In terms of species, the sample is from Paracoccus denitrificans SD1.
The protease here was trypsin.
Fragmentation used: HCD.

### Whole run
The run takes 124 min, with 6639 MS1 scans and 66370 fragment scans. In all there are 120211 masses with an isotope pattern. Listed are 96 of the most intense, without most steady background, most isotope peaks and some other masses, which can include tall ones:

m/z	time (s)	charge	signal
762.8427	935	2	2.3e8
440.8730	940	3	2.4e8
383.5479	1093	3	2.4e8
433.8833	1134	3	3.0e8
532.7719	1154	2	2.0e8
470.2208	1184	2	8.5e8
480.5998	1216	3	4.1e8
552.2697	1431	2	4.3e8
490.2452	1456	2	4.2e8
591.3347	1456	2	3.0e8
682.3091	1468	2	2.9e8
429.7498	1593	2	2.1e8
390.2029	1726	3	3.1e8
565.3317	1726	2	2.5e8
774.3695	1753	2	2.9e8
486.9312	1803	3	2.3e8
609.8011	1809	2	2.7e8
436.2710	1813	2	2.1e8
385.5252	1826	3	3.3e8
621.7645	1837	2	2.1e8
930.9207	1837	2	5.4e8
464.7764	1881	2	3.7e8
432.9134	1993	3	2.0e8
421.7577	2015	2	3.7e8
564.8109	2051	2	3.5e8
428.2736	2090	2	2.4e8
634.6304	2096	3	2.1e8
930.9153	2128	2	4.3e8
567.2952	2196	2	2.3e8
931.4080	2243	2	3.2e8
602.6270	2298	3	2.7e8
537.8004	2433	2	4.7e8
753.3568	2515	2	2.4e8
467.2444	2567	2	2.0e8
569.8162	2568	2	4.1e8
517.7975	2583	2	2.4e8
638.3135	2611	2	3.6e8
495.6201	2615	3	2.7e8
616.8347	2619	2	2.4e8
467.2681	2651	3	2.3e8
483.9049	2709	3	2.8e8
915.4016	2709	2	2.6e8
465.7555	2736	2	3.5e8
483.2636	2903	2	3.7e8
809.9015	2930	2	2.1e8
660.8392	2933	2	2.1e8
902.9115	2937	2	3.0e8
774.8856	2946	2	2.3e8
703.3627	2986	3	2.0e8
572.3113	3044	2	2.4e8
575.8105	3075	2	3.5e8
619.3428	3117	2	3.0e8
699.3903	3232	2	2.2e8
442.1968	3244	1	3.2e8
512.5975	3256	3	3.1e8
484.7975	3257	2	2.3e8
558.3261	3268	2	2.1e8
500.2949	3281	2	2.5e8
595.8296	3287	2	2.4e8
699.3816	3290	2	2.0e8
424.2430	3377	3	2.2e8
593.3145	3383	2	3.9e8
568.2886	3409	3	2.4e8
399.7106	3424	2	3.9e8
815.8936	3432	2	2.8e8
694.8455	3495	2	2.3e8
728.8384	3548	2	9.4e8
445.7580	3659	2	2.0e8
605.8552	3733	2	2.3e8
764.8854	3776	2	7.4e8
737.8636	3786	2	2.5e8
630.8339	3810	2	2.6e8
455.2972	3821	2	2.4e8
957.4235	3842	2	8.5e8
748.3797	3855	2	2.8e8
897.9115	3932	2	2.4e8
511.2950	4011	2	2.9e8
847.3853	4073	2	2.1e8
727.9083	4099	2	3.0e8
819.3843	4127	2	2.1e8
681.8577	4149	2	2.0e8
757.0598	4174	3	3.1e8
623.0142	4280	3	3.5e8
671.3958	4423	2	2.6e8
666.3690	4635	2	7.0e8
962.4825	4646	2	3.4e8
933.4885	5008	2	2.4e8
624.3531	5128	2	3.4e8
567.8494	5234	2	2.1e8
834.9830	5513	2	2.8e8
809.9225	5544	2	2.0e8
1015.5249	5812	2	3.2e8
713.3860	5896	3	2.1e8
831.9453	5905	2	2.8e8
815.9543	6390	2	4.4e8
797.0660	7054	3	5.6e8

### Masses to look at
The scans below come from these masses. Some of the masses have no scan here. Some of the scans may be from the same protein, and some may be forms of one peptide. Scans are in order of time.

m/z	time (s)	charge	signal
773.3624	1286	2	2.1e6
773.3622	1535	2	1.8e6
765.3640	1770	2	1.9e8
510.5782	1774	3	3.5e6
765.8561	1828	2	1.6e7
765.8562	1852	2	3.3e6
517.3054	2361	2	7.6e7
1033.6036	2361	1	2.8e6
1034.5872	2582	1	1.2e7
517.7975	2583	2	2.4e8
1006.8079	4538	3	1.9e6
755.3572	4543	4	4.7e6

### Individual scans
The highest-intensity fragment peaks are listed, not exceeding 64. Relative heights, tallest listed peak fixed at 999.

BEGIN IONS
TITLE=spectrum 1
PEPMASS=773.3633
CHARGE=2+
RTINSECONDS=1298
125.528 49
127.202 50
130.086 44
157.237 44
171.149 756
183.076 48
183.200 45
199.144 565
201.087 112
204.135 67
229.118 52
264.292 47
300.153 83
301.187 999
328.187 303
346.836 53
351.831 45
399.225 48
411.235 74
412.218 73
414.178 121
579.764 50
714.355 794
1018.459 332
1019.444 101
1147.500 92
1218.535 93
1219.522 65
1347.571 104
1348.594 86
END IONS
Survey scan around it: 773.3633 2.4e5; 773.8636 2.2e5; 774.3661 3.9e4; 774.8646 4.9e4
Assignments: 204.14 is y2 +GK, 301.19 is y3 +P, 1018.46 is y9, 1147.50 is y10 +E, 1218.54 is y11 +A, 1347.57 is y12 +E, 199.14 is b2 +VV, 328.19 is b3 +E, 399.23 is b4 +A, 130.09 is y1-NH3, 411.24 is y4-H2O, 412.22 is y4-NH3, 714.36 is y6-H2O, 171.15 is a2, 183.08 is int. EA-H2O, 201.09 is int. EA, 229.12 is int. VE, 300.15 is int. VEA
Interpretation: VVEAEGDNW(+15.99)TQPGK, unlikely
From: Extracellular solute-binding protein, family 5 (Pden_1328, A1B1N9), if the peptide is right

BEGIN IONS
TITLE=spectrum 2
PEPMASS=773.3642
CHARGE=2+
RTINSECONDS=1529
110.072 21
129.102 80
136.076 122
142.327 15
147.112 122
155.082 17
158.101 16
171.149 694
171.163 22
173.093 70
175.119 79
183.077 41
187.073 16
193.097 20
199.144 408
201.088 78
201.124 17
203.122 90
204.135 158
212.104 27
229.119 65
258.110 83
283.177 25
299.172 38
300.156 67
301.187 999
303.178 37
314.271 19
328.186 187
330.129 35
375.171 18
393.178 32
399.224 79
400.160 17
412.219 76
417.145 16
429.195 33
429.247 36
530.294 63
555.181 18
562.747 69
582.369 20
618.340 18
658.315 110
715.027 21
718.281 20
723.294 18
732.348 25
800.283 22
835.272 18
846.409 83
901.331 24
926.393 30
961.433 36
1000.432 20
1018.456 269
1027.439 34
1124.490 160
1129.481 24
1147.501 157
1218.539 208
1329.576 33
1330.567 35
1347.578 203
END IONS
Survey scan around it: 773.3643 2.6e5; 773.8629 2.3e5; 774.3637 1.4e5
Assignments: 147.11 is y1 +K, 204.14 is y2 +G, 301.19 is y3 +P, 429.25 is y4 +Q, 530.29 is y5 +T, 846.41 is y7 +NW(+15.99), 961.43 is y8 +D, 1018.46 is y9 +G, 1147.50 is y10 +E, 1218.54 is y11 +A, 1347.58 is y12 +E, 199.14 is b2 +VV, 328.19 is b3 +E, 399.22 is b4 +A, 129.10 is y1-H2O, 283.18 is y3-H2O, 412.22 is y4-NH3, 1129.48 is y10-H2O, 1329.58 is y12-H2O, 1330.57 is y12-NH3, 171.15 is a2, 155.08 is int. PG, 173.09 is int. EA-CO, 183.08 is int. EA-H2O, 187.07 is int. EG, 201.09 is int. EA, 201.12 is int. VE-CO, 229.12 is int. VE, 258.11 is int. AEG, 300.16 is int. VEA, 330.13 is int. EAE, 429.20 is int. VEAE
Interpretation: VVEAEGDNW(+15.99)TQPGK, likely
From: Extracellular solute-binding protein, family 5 (Pden_1328, A1B1N9), if the peptide is right

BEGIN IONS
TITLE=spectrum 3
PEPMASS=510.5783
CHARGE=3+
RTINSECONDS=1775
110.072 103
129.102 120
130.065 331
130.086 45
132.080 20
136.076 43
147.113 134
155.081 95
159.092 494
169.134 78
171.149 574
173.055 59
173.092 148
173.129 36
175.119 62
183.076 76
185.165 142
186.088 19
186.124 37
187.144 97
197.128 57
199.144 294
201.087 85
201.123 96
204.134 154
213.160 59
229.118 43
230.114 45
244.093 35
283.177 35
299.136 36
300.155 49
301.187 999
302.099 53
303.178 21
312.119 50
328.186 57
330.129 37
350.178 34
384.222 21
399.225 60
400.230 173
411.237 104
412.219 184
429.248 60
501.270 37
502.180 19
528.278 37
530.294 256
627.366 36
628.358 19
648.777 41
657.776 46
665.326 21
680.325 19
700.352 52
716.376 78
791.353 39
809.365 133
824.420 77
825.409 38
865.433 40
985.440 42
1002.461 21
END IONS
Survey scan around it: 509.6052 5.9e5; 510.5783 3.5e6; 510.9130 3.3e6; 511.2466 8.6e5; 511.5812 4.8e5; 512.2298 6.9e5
Assignments: 147.11 is y1 +K, 204.13 is y2 +G, 301.19 is y3 +P, 429.25 is y4 +Q, 530.29 is y5 +T, 716.38 is y6 +W, 1002.46 is y9 +GDN, 199.14 is b2 +VV, 328.19 is b3 +E, 399.23 is b4 +A, 129.10 is y1-H2O, 130.09 is y1-NH3, 186.12 is y2-H2O, 283.18 is y3-H2O, 411.24 is y4-H2O, 412.22 is y4-NH3, 350.18 is y6-NH3 2+, 985.44 is y9-NH3, 171.15 is a2, 155.08 is int. PG, 173.06 is int. GD, 173.09 is int. EA-CO, 183.08 is int. EA-H2O, 201.09 is int. EA, 201.12 is int. VE-CO, 229.12 is int. VE, 230.11 is int. TQ, 300.16 is int. VEA, 302.10 is int. EGD, 312.12 is int. EAE-H2O, 330.13 is int. EAE, 159.09 is Imm-W
Interpretation: VVEAEGDNWTQPGK, confident
From: Extracellular solute-binding protein, family 5 (Pden_1328, A1B1N9)

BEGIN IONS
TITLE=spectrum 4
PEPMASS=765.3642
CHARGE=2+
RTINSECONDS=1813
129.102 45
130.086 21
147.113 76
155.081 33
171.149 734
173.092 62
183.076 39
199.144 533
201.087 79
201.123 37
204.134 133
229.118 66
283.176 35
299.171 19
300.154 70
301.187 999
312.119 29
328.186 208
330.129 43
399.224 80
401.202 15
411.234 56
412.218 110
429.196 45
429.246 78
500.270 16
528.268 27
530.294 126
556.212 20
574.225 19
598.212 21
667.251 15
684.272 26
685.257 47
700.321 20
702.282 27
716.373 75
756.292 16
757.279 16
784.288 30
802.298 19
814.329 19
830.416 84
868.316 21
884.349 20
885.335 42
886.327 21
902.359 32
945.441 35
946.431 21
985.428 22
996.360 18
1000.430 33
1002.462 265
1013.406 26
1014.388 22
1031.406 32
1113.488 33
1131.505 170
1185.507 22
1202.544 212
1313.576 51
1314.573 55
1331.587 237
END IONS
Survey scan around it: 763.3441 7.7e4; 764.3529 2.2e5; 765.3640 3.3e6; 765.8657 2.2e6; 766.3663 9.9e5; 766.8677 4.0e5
Same neutral mass as scan 3, in a different charge state. Recurring here: that scan's b4, y1, y2, y3, y4, y5, y6 and y9.
Assignments: 147.11 is y1 +K, 204.13 is y2 +G, 301.19 is y3 +P, 429.25 is y4 +Q, 530.29 is y5 +T, 716.37 is y6 +W, 830.42 is y7 +N, 945.44 is y8 +D, 1002.46 is y9 +G, 1131.51 is y10 +E, 1202.54 is y11 +A, 1331.59 is y12 +E, 199.14 is b2 +VV, 328.19 is b3 +E, 399.22 is b4 +A, 528.27 is b5 +E, 700.32 is b7 +GD, 1000.43 is b9 +NW, 129.10 is y1-H2O, 130.09 is y1-NH3, 283.18 is y3-H2O, 411.23 is y4-H2O, 412.22 is y4-NH3, 985.43 is y9-NH3, 1113.49 is y10-H2O, 1185.51 is y11-NH3, 1313.58 is y12-H2O, 171.15 is a2, 500.27 is a5, 155.08 is int. PG, 173.09 is int. EA-CO, 183.08 is int. EA-H2O, 201.09 is int. EA, 201.12 is int. VE-CO, 229.12 is int. VE, 300.15 is int. VEA, 312.12 is int. EAE-H2O, 330.13 is int. EAE, 429.20 is int. VEAE, 1314.57 is y12-H2O 13C
Interpretation: VVEAEGDNWTQPGK, confident
From: Extracellular solute-binding protein, family 5 (Pden_1328, A1B1N9)

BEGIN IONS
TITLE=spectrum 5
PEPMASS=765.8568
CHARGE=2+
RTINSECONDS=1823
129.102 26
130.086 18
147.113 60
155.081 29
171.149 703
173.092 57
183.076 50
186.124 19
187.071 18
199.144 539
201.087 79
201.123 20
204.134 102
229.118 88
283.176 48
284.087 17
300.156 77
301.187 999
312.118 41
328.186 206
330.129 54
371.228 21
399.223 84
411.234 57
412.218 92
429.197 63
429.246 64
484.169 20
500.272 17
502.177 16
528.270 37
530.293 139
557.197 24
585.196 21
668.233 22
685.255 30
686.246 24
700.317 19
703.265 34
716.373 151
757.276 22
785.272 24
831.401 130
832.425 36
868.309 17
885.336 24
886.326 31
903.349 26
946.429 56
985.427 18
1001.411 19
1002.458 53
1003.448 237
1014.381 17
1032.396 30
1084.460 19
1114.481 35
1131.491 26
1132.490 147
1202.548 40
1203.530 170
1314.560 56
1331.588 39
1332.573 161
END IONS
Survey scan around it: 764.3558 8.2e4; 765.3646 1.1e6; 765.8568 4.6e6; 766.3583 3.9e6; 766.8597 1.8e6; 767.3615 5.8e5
Compared with scan 4, this peptide measures about 0.99 Da heavier. Shared peaks include that scan's b5, b7, y1, y2, y3, y4, y5 and y6. Moved by the same mass: that scan's b9 to 1001.41, y7 to 831.40, y8 to 946.43, y9 to 1003.45, y10 to 1132.49.
Assignments: 147.11 is y1 +K, 204.13 is y2 +G, 301.19 is y3 +P, 429.25 is y4 +Q, 530.29 is y5 +T, 716.37 is y6 +W, 831.40 is y7 +N(+0.98), 946.43 is y8 +D, 1003.45 is y9 +G, 1132.49 is y10 +E, 1203.53 is y11 +A, 1332.57 is y12 +E, 199.14 is b2 +VV, 328.19 is b3 +E, 399.22 is b4 +A, 528.27 is b5 +E, 700.32 is b7 +GD, 1001.41 is b9 +N(+0.98)W, 129.10 is y1-H2O, 130.09 is y1-NH3, 186.12 is y2-H2O, 283.18 is y3-H2O, 411.23 is y4-H2O, 412.22 is y4-NH3, 1114.48 is y10-H2O, 1314.56 is y12-H2O, 1084.46 is b10-H2O, 171.15 is a2, 371.23 is a4, 500.27 is a5, 155.08 is int. PG, 173.09 is int. EA-CO, 183.08 is int. EA-H2O, 187.07 is int. EG, 201.09 is int. EA, 201.12 is int. VE-CO, 229.12 is int. VE, 300.16 is int. VEA, 312.12 is int. EAE-H2O, 330.13 is int. EAE, 429.20 is int. VEAE
Interpretation: VVEAEGDN(+0.98)WTQPGK, confident
From: Extracellular solute-binding protein, family 5 (Pden_1328, A1B1N9)

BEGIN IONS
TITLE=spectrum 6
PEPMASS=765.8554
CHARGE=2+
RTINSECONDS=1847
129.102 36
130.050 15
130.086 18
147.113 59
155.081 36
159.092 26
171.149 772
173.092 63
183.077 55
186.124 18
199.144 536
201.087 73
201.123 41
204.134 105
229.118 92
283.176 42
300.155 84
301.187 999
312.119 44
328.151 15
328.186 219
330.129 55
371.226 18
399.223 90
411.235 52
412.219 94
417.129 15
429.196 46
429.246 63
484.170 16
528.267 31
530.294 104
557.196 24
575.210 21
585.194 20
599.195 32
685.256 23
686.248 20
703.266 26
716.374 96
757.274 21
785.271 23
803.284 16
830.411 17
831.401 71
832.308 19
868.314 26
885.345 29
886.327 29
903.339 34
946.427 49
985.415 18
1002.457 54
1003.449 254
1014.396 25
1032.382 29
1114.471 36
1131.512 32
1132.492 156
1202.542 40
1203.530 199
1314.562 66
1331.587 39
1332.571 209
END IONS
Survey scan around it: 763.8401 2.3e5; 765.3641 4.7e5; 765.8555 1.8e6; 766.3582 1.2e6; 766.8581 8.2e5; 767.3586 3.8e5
Same precursor as scan 5 and at about the same time. The peaks in common include scan 5's y5, y6, y7, y8, y9, y10, y11 and y12.
Assignments: 147.11 is y1 +K, 204.13 is y2 +G, 301.19 is y3 +P, 429.25 is y4 +Q, 530.29 is y5 +T, 716.37 is y6 +W, 831.40 is y7 +N(+0.98), 946.43 is y8 +D, 1003.45 is y9 +G, 1132.49 is y10 +E, 1203.53 is y11 +A, 1332.57 is y12 +E, 199.14 is b2 +VV, 328.19 is b3 +E, 399.22 is b4 +A, 528.27 is b5 +E, 129.10 is y1-H2O, 130.09 is y1-NH3, 186.12 is y2-H2O, 283.18 is y3-H2O, 411.24 is y4-H2O, 412.22 is y4-NH3, 1114.47 is y10-H2O, 1314.56 is y12-H2O, 171.15 is a2, 371.23 is a4, 155.08 is int. PG, 173.09 is int. EA-CO, 183.08 is int. EA-H2O, 201.09 is int. EA, 201.12 is int. VE-CO, 229.12 is int. VE, 300.16 is int. VEA, 312.12 is int. EAE-H2O, 330.13 is int. EAE, 429.20 is int. VEAE, 159.09 is Imm-W
Interpretation: VVEAEGDN(+0.98)WTQPGK, confident
From: Extracellular solute-binding protein, family 5 (Pden_1328, A1B1N9)

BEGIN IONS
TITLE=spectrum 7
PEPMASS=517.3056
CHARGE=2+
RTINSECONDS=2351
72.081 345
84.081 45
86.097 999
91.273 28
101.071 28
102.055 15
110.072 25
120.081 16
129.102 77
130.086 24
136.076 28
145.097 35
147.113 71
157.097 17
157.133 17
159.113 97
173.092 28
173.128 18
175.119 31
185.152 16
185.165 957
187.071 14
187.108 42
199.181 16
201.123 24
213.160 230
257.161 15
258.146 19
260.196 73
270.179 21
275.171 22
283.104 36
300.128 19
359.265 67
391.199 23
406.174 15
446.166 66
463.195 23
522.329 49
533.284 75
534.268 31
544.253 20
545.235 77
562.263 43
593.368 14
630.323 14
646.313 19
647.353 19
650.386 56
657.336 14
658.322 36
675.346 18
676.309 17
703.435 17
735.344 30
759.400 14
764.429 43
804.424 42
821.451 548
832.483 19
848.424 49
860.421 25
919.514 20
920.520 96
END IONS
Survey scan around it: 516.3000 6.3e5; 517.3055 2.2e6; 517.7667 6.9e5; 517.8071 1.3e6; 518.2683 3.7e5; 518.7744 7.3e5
Assignments: 147.11 is y1 +K, 260.20 is y2 +L, 359.27 is y3 +V, 522.33 is y4 +Y, 593.37 is y5 +A, 650.39 is y6 +G, 764.43 is y7 +N, 821.45 is y8 +G, 920.52 is y9 +V, 213.16 is b2 +LV, 270.18 is b3 +G, 675.35 is b7, 129.10 is y1-H2O, 130.09 is y1-NH3, 804.42 is y8-NH3, 657.34 is b7-H2O, 658.32 is b7-NH3, 185.17 is a2, 647.35 is a7, 157.10 is int. VG, 300.13 is int. GNGA, 391.20 is int. GAYV, 406.17 is int. NGAY, 72.08 is Imm-V, 84.08 is Imm-K-NH3, 86.10 is Imm-L/I, 136.08 is Imm-Y
Interpretation: LVGNGAYVLK, confident
From: Extracellular solute-binding protein, family 5 (Pden_1328, A1B1N9)

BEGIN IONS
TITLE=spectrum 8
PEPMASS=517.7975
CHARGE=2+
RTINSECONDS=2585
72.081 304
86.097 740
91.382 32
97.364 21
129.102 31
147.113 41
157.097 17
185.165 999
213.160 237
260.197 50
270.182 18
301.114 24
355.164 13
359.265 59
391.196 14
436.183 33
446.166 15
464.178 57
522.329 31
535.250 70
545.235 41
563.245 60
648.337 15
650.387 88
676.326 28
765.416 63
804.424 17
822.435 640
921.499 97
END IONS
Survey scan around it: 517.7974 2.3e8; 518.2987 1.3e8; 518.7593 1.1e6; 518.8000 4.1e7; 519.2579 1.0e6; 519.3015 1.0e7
Compared with scan 7, this peptide measures about 0.98 Da heavier. Shared peaks include scan 7's b2, b3, y1, y2, y3, y4 and y6. Moved by the same mass: scan 7's b7 to 676.33, y7 to 765.42, y8 to 822.44, y9 to 921.50.
Assignments: 147.11 is y1 +K, 260.20 is y2 +L, 359.27 is y3 +V, 522.33 is y4 +Y, 650.39 is y6 +GA, 765.42 is y7 +N(+0.98), 822.44 is y8 +G, 921.50 is y9 +V, 213.16 is b2 +LV, 270.18 is b3 +G, 676.33 is b7, 129.10 is y1-H2O, 185.17 is a2, 648.34 is a7, 157.10 is int. VG, 301.11 is int. GN(+0.98)GA, 391.20 is int. GAYV, 72.08 is Imm-V, 86.10 is Imm-L/I
Interpretation: LVGN(+0.98)GAYVLK, confident
From: Extracellular solute-binding protein, family 5 (Pden_1328, A1B1N9)

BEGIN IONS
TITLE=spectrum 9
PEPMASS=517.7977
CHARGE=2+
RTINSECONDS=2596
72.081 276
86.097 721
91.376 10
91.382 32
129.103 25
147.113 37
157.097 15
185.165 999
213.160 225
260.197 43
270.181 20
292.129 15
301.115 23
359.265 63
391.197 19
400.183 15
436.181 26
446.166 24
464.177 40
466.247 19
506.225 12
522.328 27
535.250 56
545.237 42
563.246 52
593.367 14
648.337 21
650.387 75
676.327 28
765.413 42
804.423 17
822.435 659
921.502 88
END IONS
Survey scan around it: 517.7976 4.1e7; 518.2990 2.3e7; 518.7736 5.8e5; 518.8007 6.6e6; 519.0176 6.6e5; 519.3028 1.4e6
The same precursor as scan 8 and at about the same time. Shared peaks include scan 8's y1, y2, y3, y4, y6, y7, y8 and y9.
Assignments: 147.11 is y1 +K, 260.20 is y2 +L, 359.27 is y3 +V, 522.33 is y4 +Y, 593.37 is y5 +A, 650.39 is y6 +G, 765.41 is y7 +N(+0.98), 822.44 is y8 +G, 921.50 is y9 +V, 213.16 is b2 +LV, 270.18 is b3 +G, 676.33 is b7, 129.10 is y1-H2O, 185.17 is a2, 648.34 is a7, 157.10 is int. VG, 292.13 is int. GAY, 301.12 is int. GN(+0.98)GA, 391.20 is int. GAYV, 72.08 is Imm-V, 86.10 is Imm-L/I
Interpretation: LVGN(+0.98)GAYVLK, confident
From: Extracellular solute-binding protein, family 5 (Pden_1328, A1B1N9)

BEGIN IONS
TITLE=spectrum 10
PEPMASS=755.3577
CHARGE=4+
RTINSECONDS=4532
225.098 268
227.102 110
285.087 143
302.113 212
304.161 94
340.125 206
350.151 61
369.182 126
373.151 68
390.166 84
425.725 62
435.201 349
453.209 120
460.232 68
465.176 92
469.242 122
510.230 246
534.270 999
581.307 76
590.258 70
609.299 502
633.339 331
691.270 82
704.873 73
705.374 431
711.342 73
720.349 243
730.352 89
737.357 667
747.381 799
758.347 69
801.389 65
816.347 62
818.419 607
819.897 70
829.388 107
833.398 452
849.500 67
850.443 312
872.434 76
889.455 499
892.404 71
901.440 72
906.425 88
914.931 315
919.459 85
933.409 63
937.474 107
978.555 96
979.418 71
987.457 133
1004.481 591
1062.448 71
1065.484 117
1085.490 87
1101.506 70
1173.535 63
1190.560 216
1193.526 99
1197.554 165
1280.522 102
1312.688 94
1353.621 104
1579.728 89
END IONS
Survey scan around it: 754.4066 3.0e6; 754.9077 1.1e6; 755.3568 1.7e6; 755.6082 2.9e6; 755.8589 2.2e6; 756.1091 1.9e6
Assignments: 304.16 is y2 +ER, 435.20 is y3 +M, 534.27 is y4 +V, 633.34 is y5 +V, 747.38 is y6 +N, 818.42 is y7 +A, 889.46 is y8 +A, 1004.48 is y9 +D, 1190.56 is y10 +W, 1353.62 is y11 +Y, 1579.73 is y13 +PE, 225.10 is b2 +SH, 340.13 is b3 +D, 453.21 is b4 +L, 510.23 is b5 +G, 609.30 is b6 +V, 737.36 is b7 +Q, 369.18 is b7 2+, 850.44 is b8 +I, 425.73 is b8 2+, 937.47 is b9 +S, 469.24 is b9 2+, 1197.55 is b11 +ME, 720.35 is b13 2+ +KN, 833.40 is b15 2+ +PE, 914.93 is b16 2+ +Y, 1065.48 is b18 2+ +WD, 730.35 is y6-NH3, 801.39 is y7-NH3, 872.43 is y8-NH3, 987.46 is y9-NH3, 1173.54 is y10-NH3, 919.46 is b9-H2O, 460.23 is b9-H2O 2+, 711.34 is b13-H2O 2+, 581.31 is a6, 227.10 is int. PE, 302.11 is int. WD, 350.15 is int. YW, 373.15 is int. WDA, 390.17 is int. PEY, 465.18 is int. YWD, 691.27 is int. PEYWD
Interpretation: SHDLGVQISMEKNPEYWDAANVVMER, confident
From: Extracellular solute-binding protein, family 5 (Pden_1328, A1B1N9)

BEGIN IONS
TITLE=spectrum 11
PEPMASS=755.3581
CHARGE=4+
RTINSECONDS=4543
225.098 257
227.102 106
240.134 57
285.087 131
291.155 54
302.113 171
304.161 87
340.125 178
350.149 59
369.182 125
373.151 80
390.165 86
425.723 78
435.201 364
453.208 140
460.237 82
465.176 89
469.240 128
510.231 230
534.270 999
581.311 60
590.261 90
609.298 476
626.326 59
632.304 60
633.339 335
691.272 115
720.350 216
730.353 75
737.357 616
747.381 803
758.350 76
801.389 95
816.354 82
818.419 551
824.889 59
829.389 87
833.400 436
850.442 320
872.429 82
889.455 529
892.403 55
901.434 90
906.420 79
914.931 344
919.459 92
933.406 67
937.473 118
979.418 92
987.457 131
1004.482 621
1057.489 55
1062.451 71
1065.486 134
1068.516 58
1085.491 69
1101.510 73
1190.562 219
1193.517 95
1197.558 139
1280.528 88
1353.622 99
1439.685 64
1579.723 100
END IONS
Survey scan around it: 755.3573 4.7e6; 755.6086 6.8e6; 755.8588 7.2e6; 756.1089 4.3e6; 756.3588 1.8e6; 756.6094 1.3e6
Same precursor as scan 10 and at about the same time. Recurring here: that scan's y5, y6, y7, y8, y9, y10, y11 and y13.
Assignments: 304.16 is y2 +ER, 435.20 is y3 +M, 534.27 is y4 +V, 633.34 is y5 +V, 747.38 is y6 +N, 818.42 is y7 +A, 889.46 is y8 +A, 1004.48 is y9 +D, 1190.56 is y10 +W, 1353.62 is y11 +Y, 1579.72 is y13 +PE, 225.10 is b2 +SH, 340.13 is b3 +D, 453.21 is b4 +L, 510.23 is b5 +G, 609.30 is b6 +V, 737.36 is b7 +Q, 369.18 is b7 2+, 850.44 is b8 +I, 425.72 is b8 2+, 937.47 is b9 +S, 469.24 is b9 2+, 1068.52 is b10 +M, 1197.56 is b11 +E, 1439.69 is b13 +KN, 720.35 is b13 2+, 833.40 is b15 2+ +PE, 914.93 is b16 2+ +Y, 1065.49 is b18 2+ +WD, 730.35 is y6-NH3, 801.39 is y7-NH3, 872.43 is y8-NH3, 987.46 is y9-NH3, 919.46 is b9-H2O, 460.24 is b9-H2O 2+, 824.89 is b15-NH3 2+, 906.42 is b16-NH3 2+, 227.10 is int. PE, 302.11 is int. WD, 350.15 is int. YW, 373.15 is int. WDA, 390.17 is int. PEY, 465.18 is int. YWD, 691.27 is int. PEYWD
Interpretation: SHDLGVQISMEKNPEYWDAANVVMER, confident
From: Extracellular solute-binding protein, family 5 (Pden_1328, A1B1N9)

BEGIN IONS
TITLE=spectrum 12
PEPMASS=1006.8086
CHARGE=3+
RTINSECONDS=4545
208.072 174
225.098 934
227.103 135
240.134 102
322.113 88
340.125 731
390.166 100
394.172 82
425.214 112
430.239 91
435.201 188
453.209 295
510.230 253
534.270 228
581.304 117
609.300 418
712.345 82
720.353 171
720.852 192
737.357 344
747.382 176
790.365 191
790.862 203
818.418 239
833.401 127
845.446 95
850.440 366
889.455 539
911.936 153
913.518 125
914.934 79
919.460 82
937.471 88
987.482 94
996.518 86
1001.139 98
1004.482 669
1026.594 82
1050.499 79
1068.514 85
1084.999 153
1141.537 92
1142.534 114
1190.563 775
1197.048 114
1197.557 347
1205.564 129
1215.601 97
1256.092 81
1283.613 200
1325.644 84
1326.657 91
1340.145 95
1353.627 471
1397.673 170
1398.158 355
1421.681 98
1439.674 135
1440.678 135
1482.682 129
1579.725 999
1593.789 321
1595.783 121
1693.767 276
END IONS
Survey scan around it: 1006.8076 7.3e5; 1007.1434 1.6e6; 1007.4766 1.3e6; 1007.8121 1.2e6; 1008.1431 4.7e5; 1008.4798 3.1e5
The same neutral mass as scan 11, at another charge and at about the same time. Recurring here: scan 11's y4, y6, y7, y8, y9, y10, y11 and y13.
Assignments: 435.20 is y3 +MER, 534.27 is y4 +V, 747.38 is y6 +NV, 818.42 is y7 +A, 889.46 is y8 +A, 1004.48 is y9 +D, 1190.56 is y10 +W, 1353.63 is y11 +Y, 1482.68 is y12 +E, 1579.73 is y13 +P, 790.37 is y13 2+, 1693.77 is y14 +N, 1085.00 is y18 2+, 1141.54 is y19 2+ +I, 1205.56 is y20 2+ +Q, 1283.61 is y22 2+ +GV, 1340.15 is y23 2+ +L, 1397.67 is y24 2+ +D, 225.10 is b2 +SH, 340.13 is b3 +D, 453.21 is b4 +L, 510.23 is b5 +G, 609.30 is b6 +V, 737.36 is b7 +Q, 850.44 is b8 +I, 937.47 is b9 +S, 1068.51 is b10 +M, 1197.56 is b11 +E, 1325.64 is b12 +K, 720.35 is b13 2+ +N, 833.40 is b15 2+ +PE, 914.93 is b16 2+ +Y, 1197.05 is y20-NH3 2+, 322.11 is b3-H2O, 919.46 is b9-H2O, 1050.50 is b10-H2O, 1421.68 is b13-H2O, 425.21 is a4, 581.30 is a6, 1001.14 is prec-NH3 3+, 227.10 is int. PE, 390.17 is int. PEY, 720.85 is b13 2+ 13C, 790.86 is y13 2+ 13C, 1326.66 is b12 13C
Interpretation: SHDLGVQISMEKNPEYWDAANVVMER, confident
From: Extracellular solute-binding protein, family 5 (Pden_1328, A1B1N9)

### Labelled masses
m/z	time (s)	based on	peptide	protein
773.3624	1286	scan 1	VVEAEGDNW(+15.99)TQPGK (only a guess)	Extracellular solute-binding protein, family 5 (A1B1N9), if the peptide is right
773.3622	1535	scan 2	VVEAEGDNW(+15.99)TQPGK (uncertain)	Extracellular solute-binding protein, family 5 (A1B1N9), if the peptide is right
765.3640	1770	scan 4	VVEAEGDNWTQPGK	Extracellular solute-binding protein, family 5 (A1B1N9)
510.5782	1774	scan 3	VVEAEGDNWTQPGK	Extracellular solute-binding protein, family 5 (A1B1N9)
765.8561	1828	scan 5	VVEAEGDN(+0.98)WTQPGK	Extracellular solute-binding protein, family 5 (A1B1N9)
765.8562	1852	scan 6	VVEAEGDN(+0.98)WTQPGK	Extracellular solute-binding protein, family 5 (A1B1N9)
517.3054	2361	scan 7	LVGNGAYVLK	Extracellular solute-binding protein, family 5 (A1B1N9)
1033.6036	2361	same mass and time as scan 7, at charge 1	LVGNGAYVLK	Extracellular solute-binding protein, family 5 (A1B1N9)
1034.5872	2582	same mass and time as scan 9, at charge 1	LVGN(+0.98)GAYVLK	Extracellular solute-binding protein, family 5 (A1B1N9)
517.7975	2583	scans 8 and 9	LVGN(+0.98)GAYVLK	Extracellular solute-binding protein, family 5 (A1B1N9)
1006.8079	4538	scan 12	SHDLGVQISMEKNPEYWDAANVVMER	Extracellular solute-binding protein, family 5 (A1B1N9)
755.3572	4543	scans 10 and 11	SHDLGVQISMEKNPEYWDAANVVMER	Extracellular solute-binding protein, family 5 (A1B1N9)

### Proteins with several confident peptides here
- Scans 3, 4, 5, 6, 7, 8, 9, 10, 11 and 12: 3 peptides of Extracellular solute-binding protein, family 5 (Pden_1328, A1B1N9). These scans cover residues 192-241 of its 534 residues. Scans 1 and 2 may belong here too.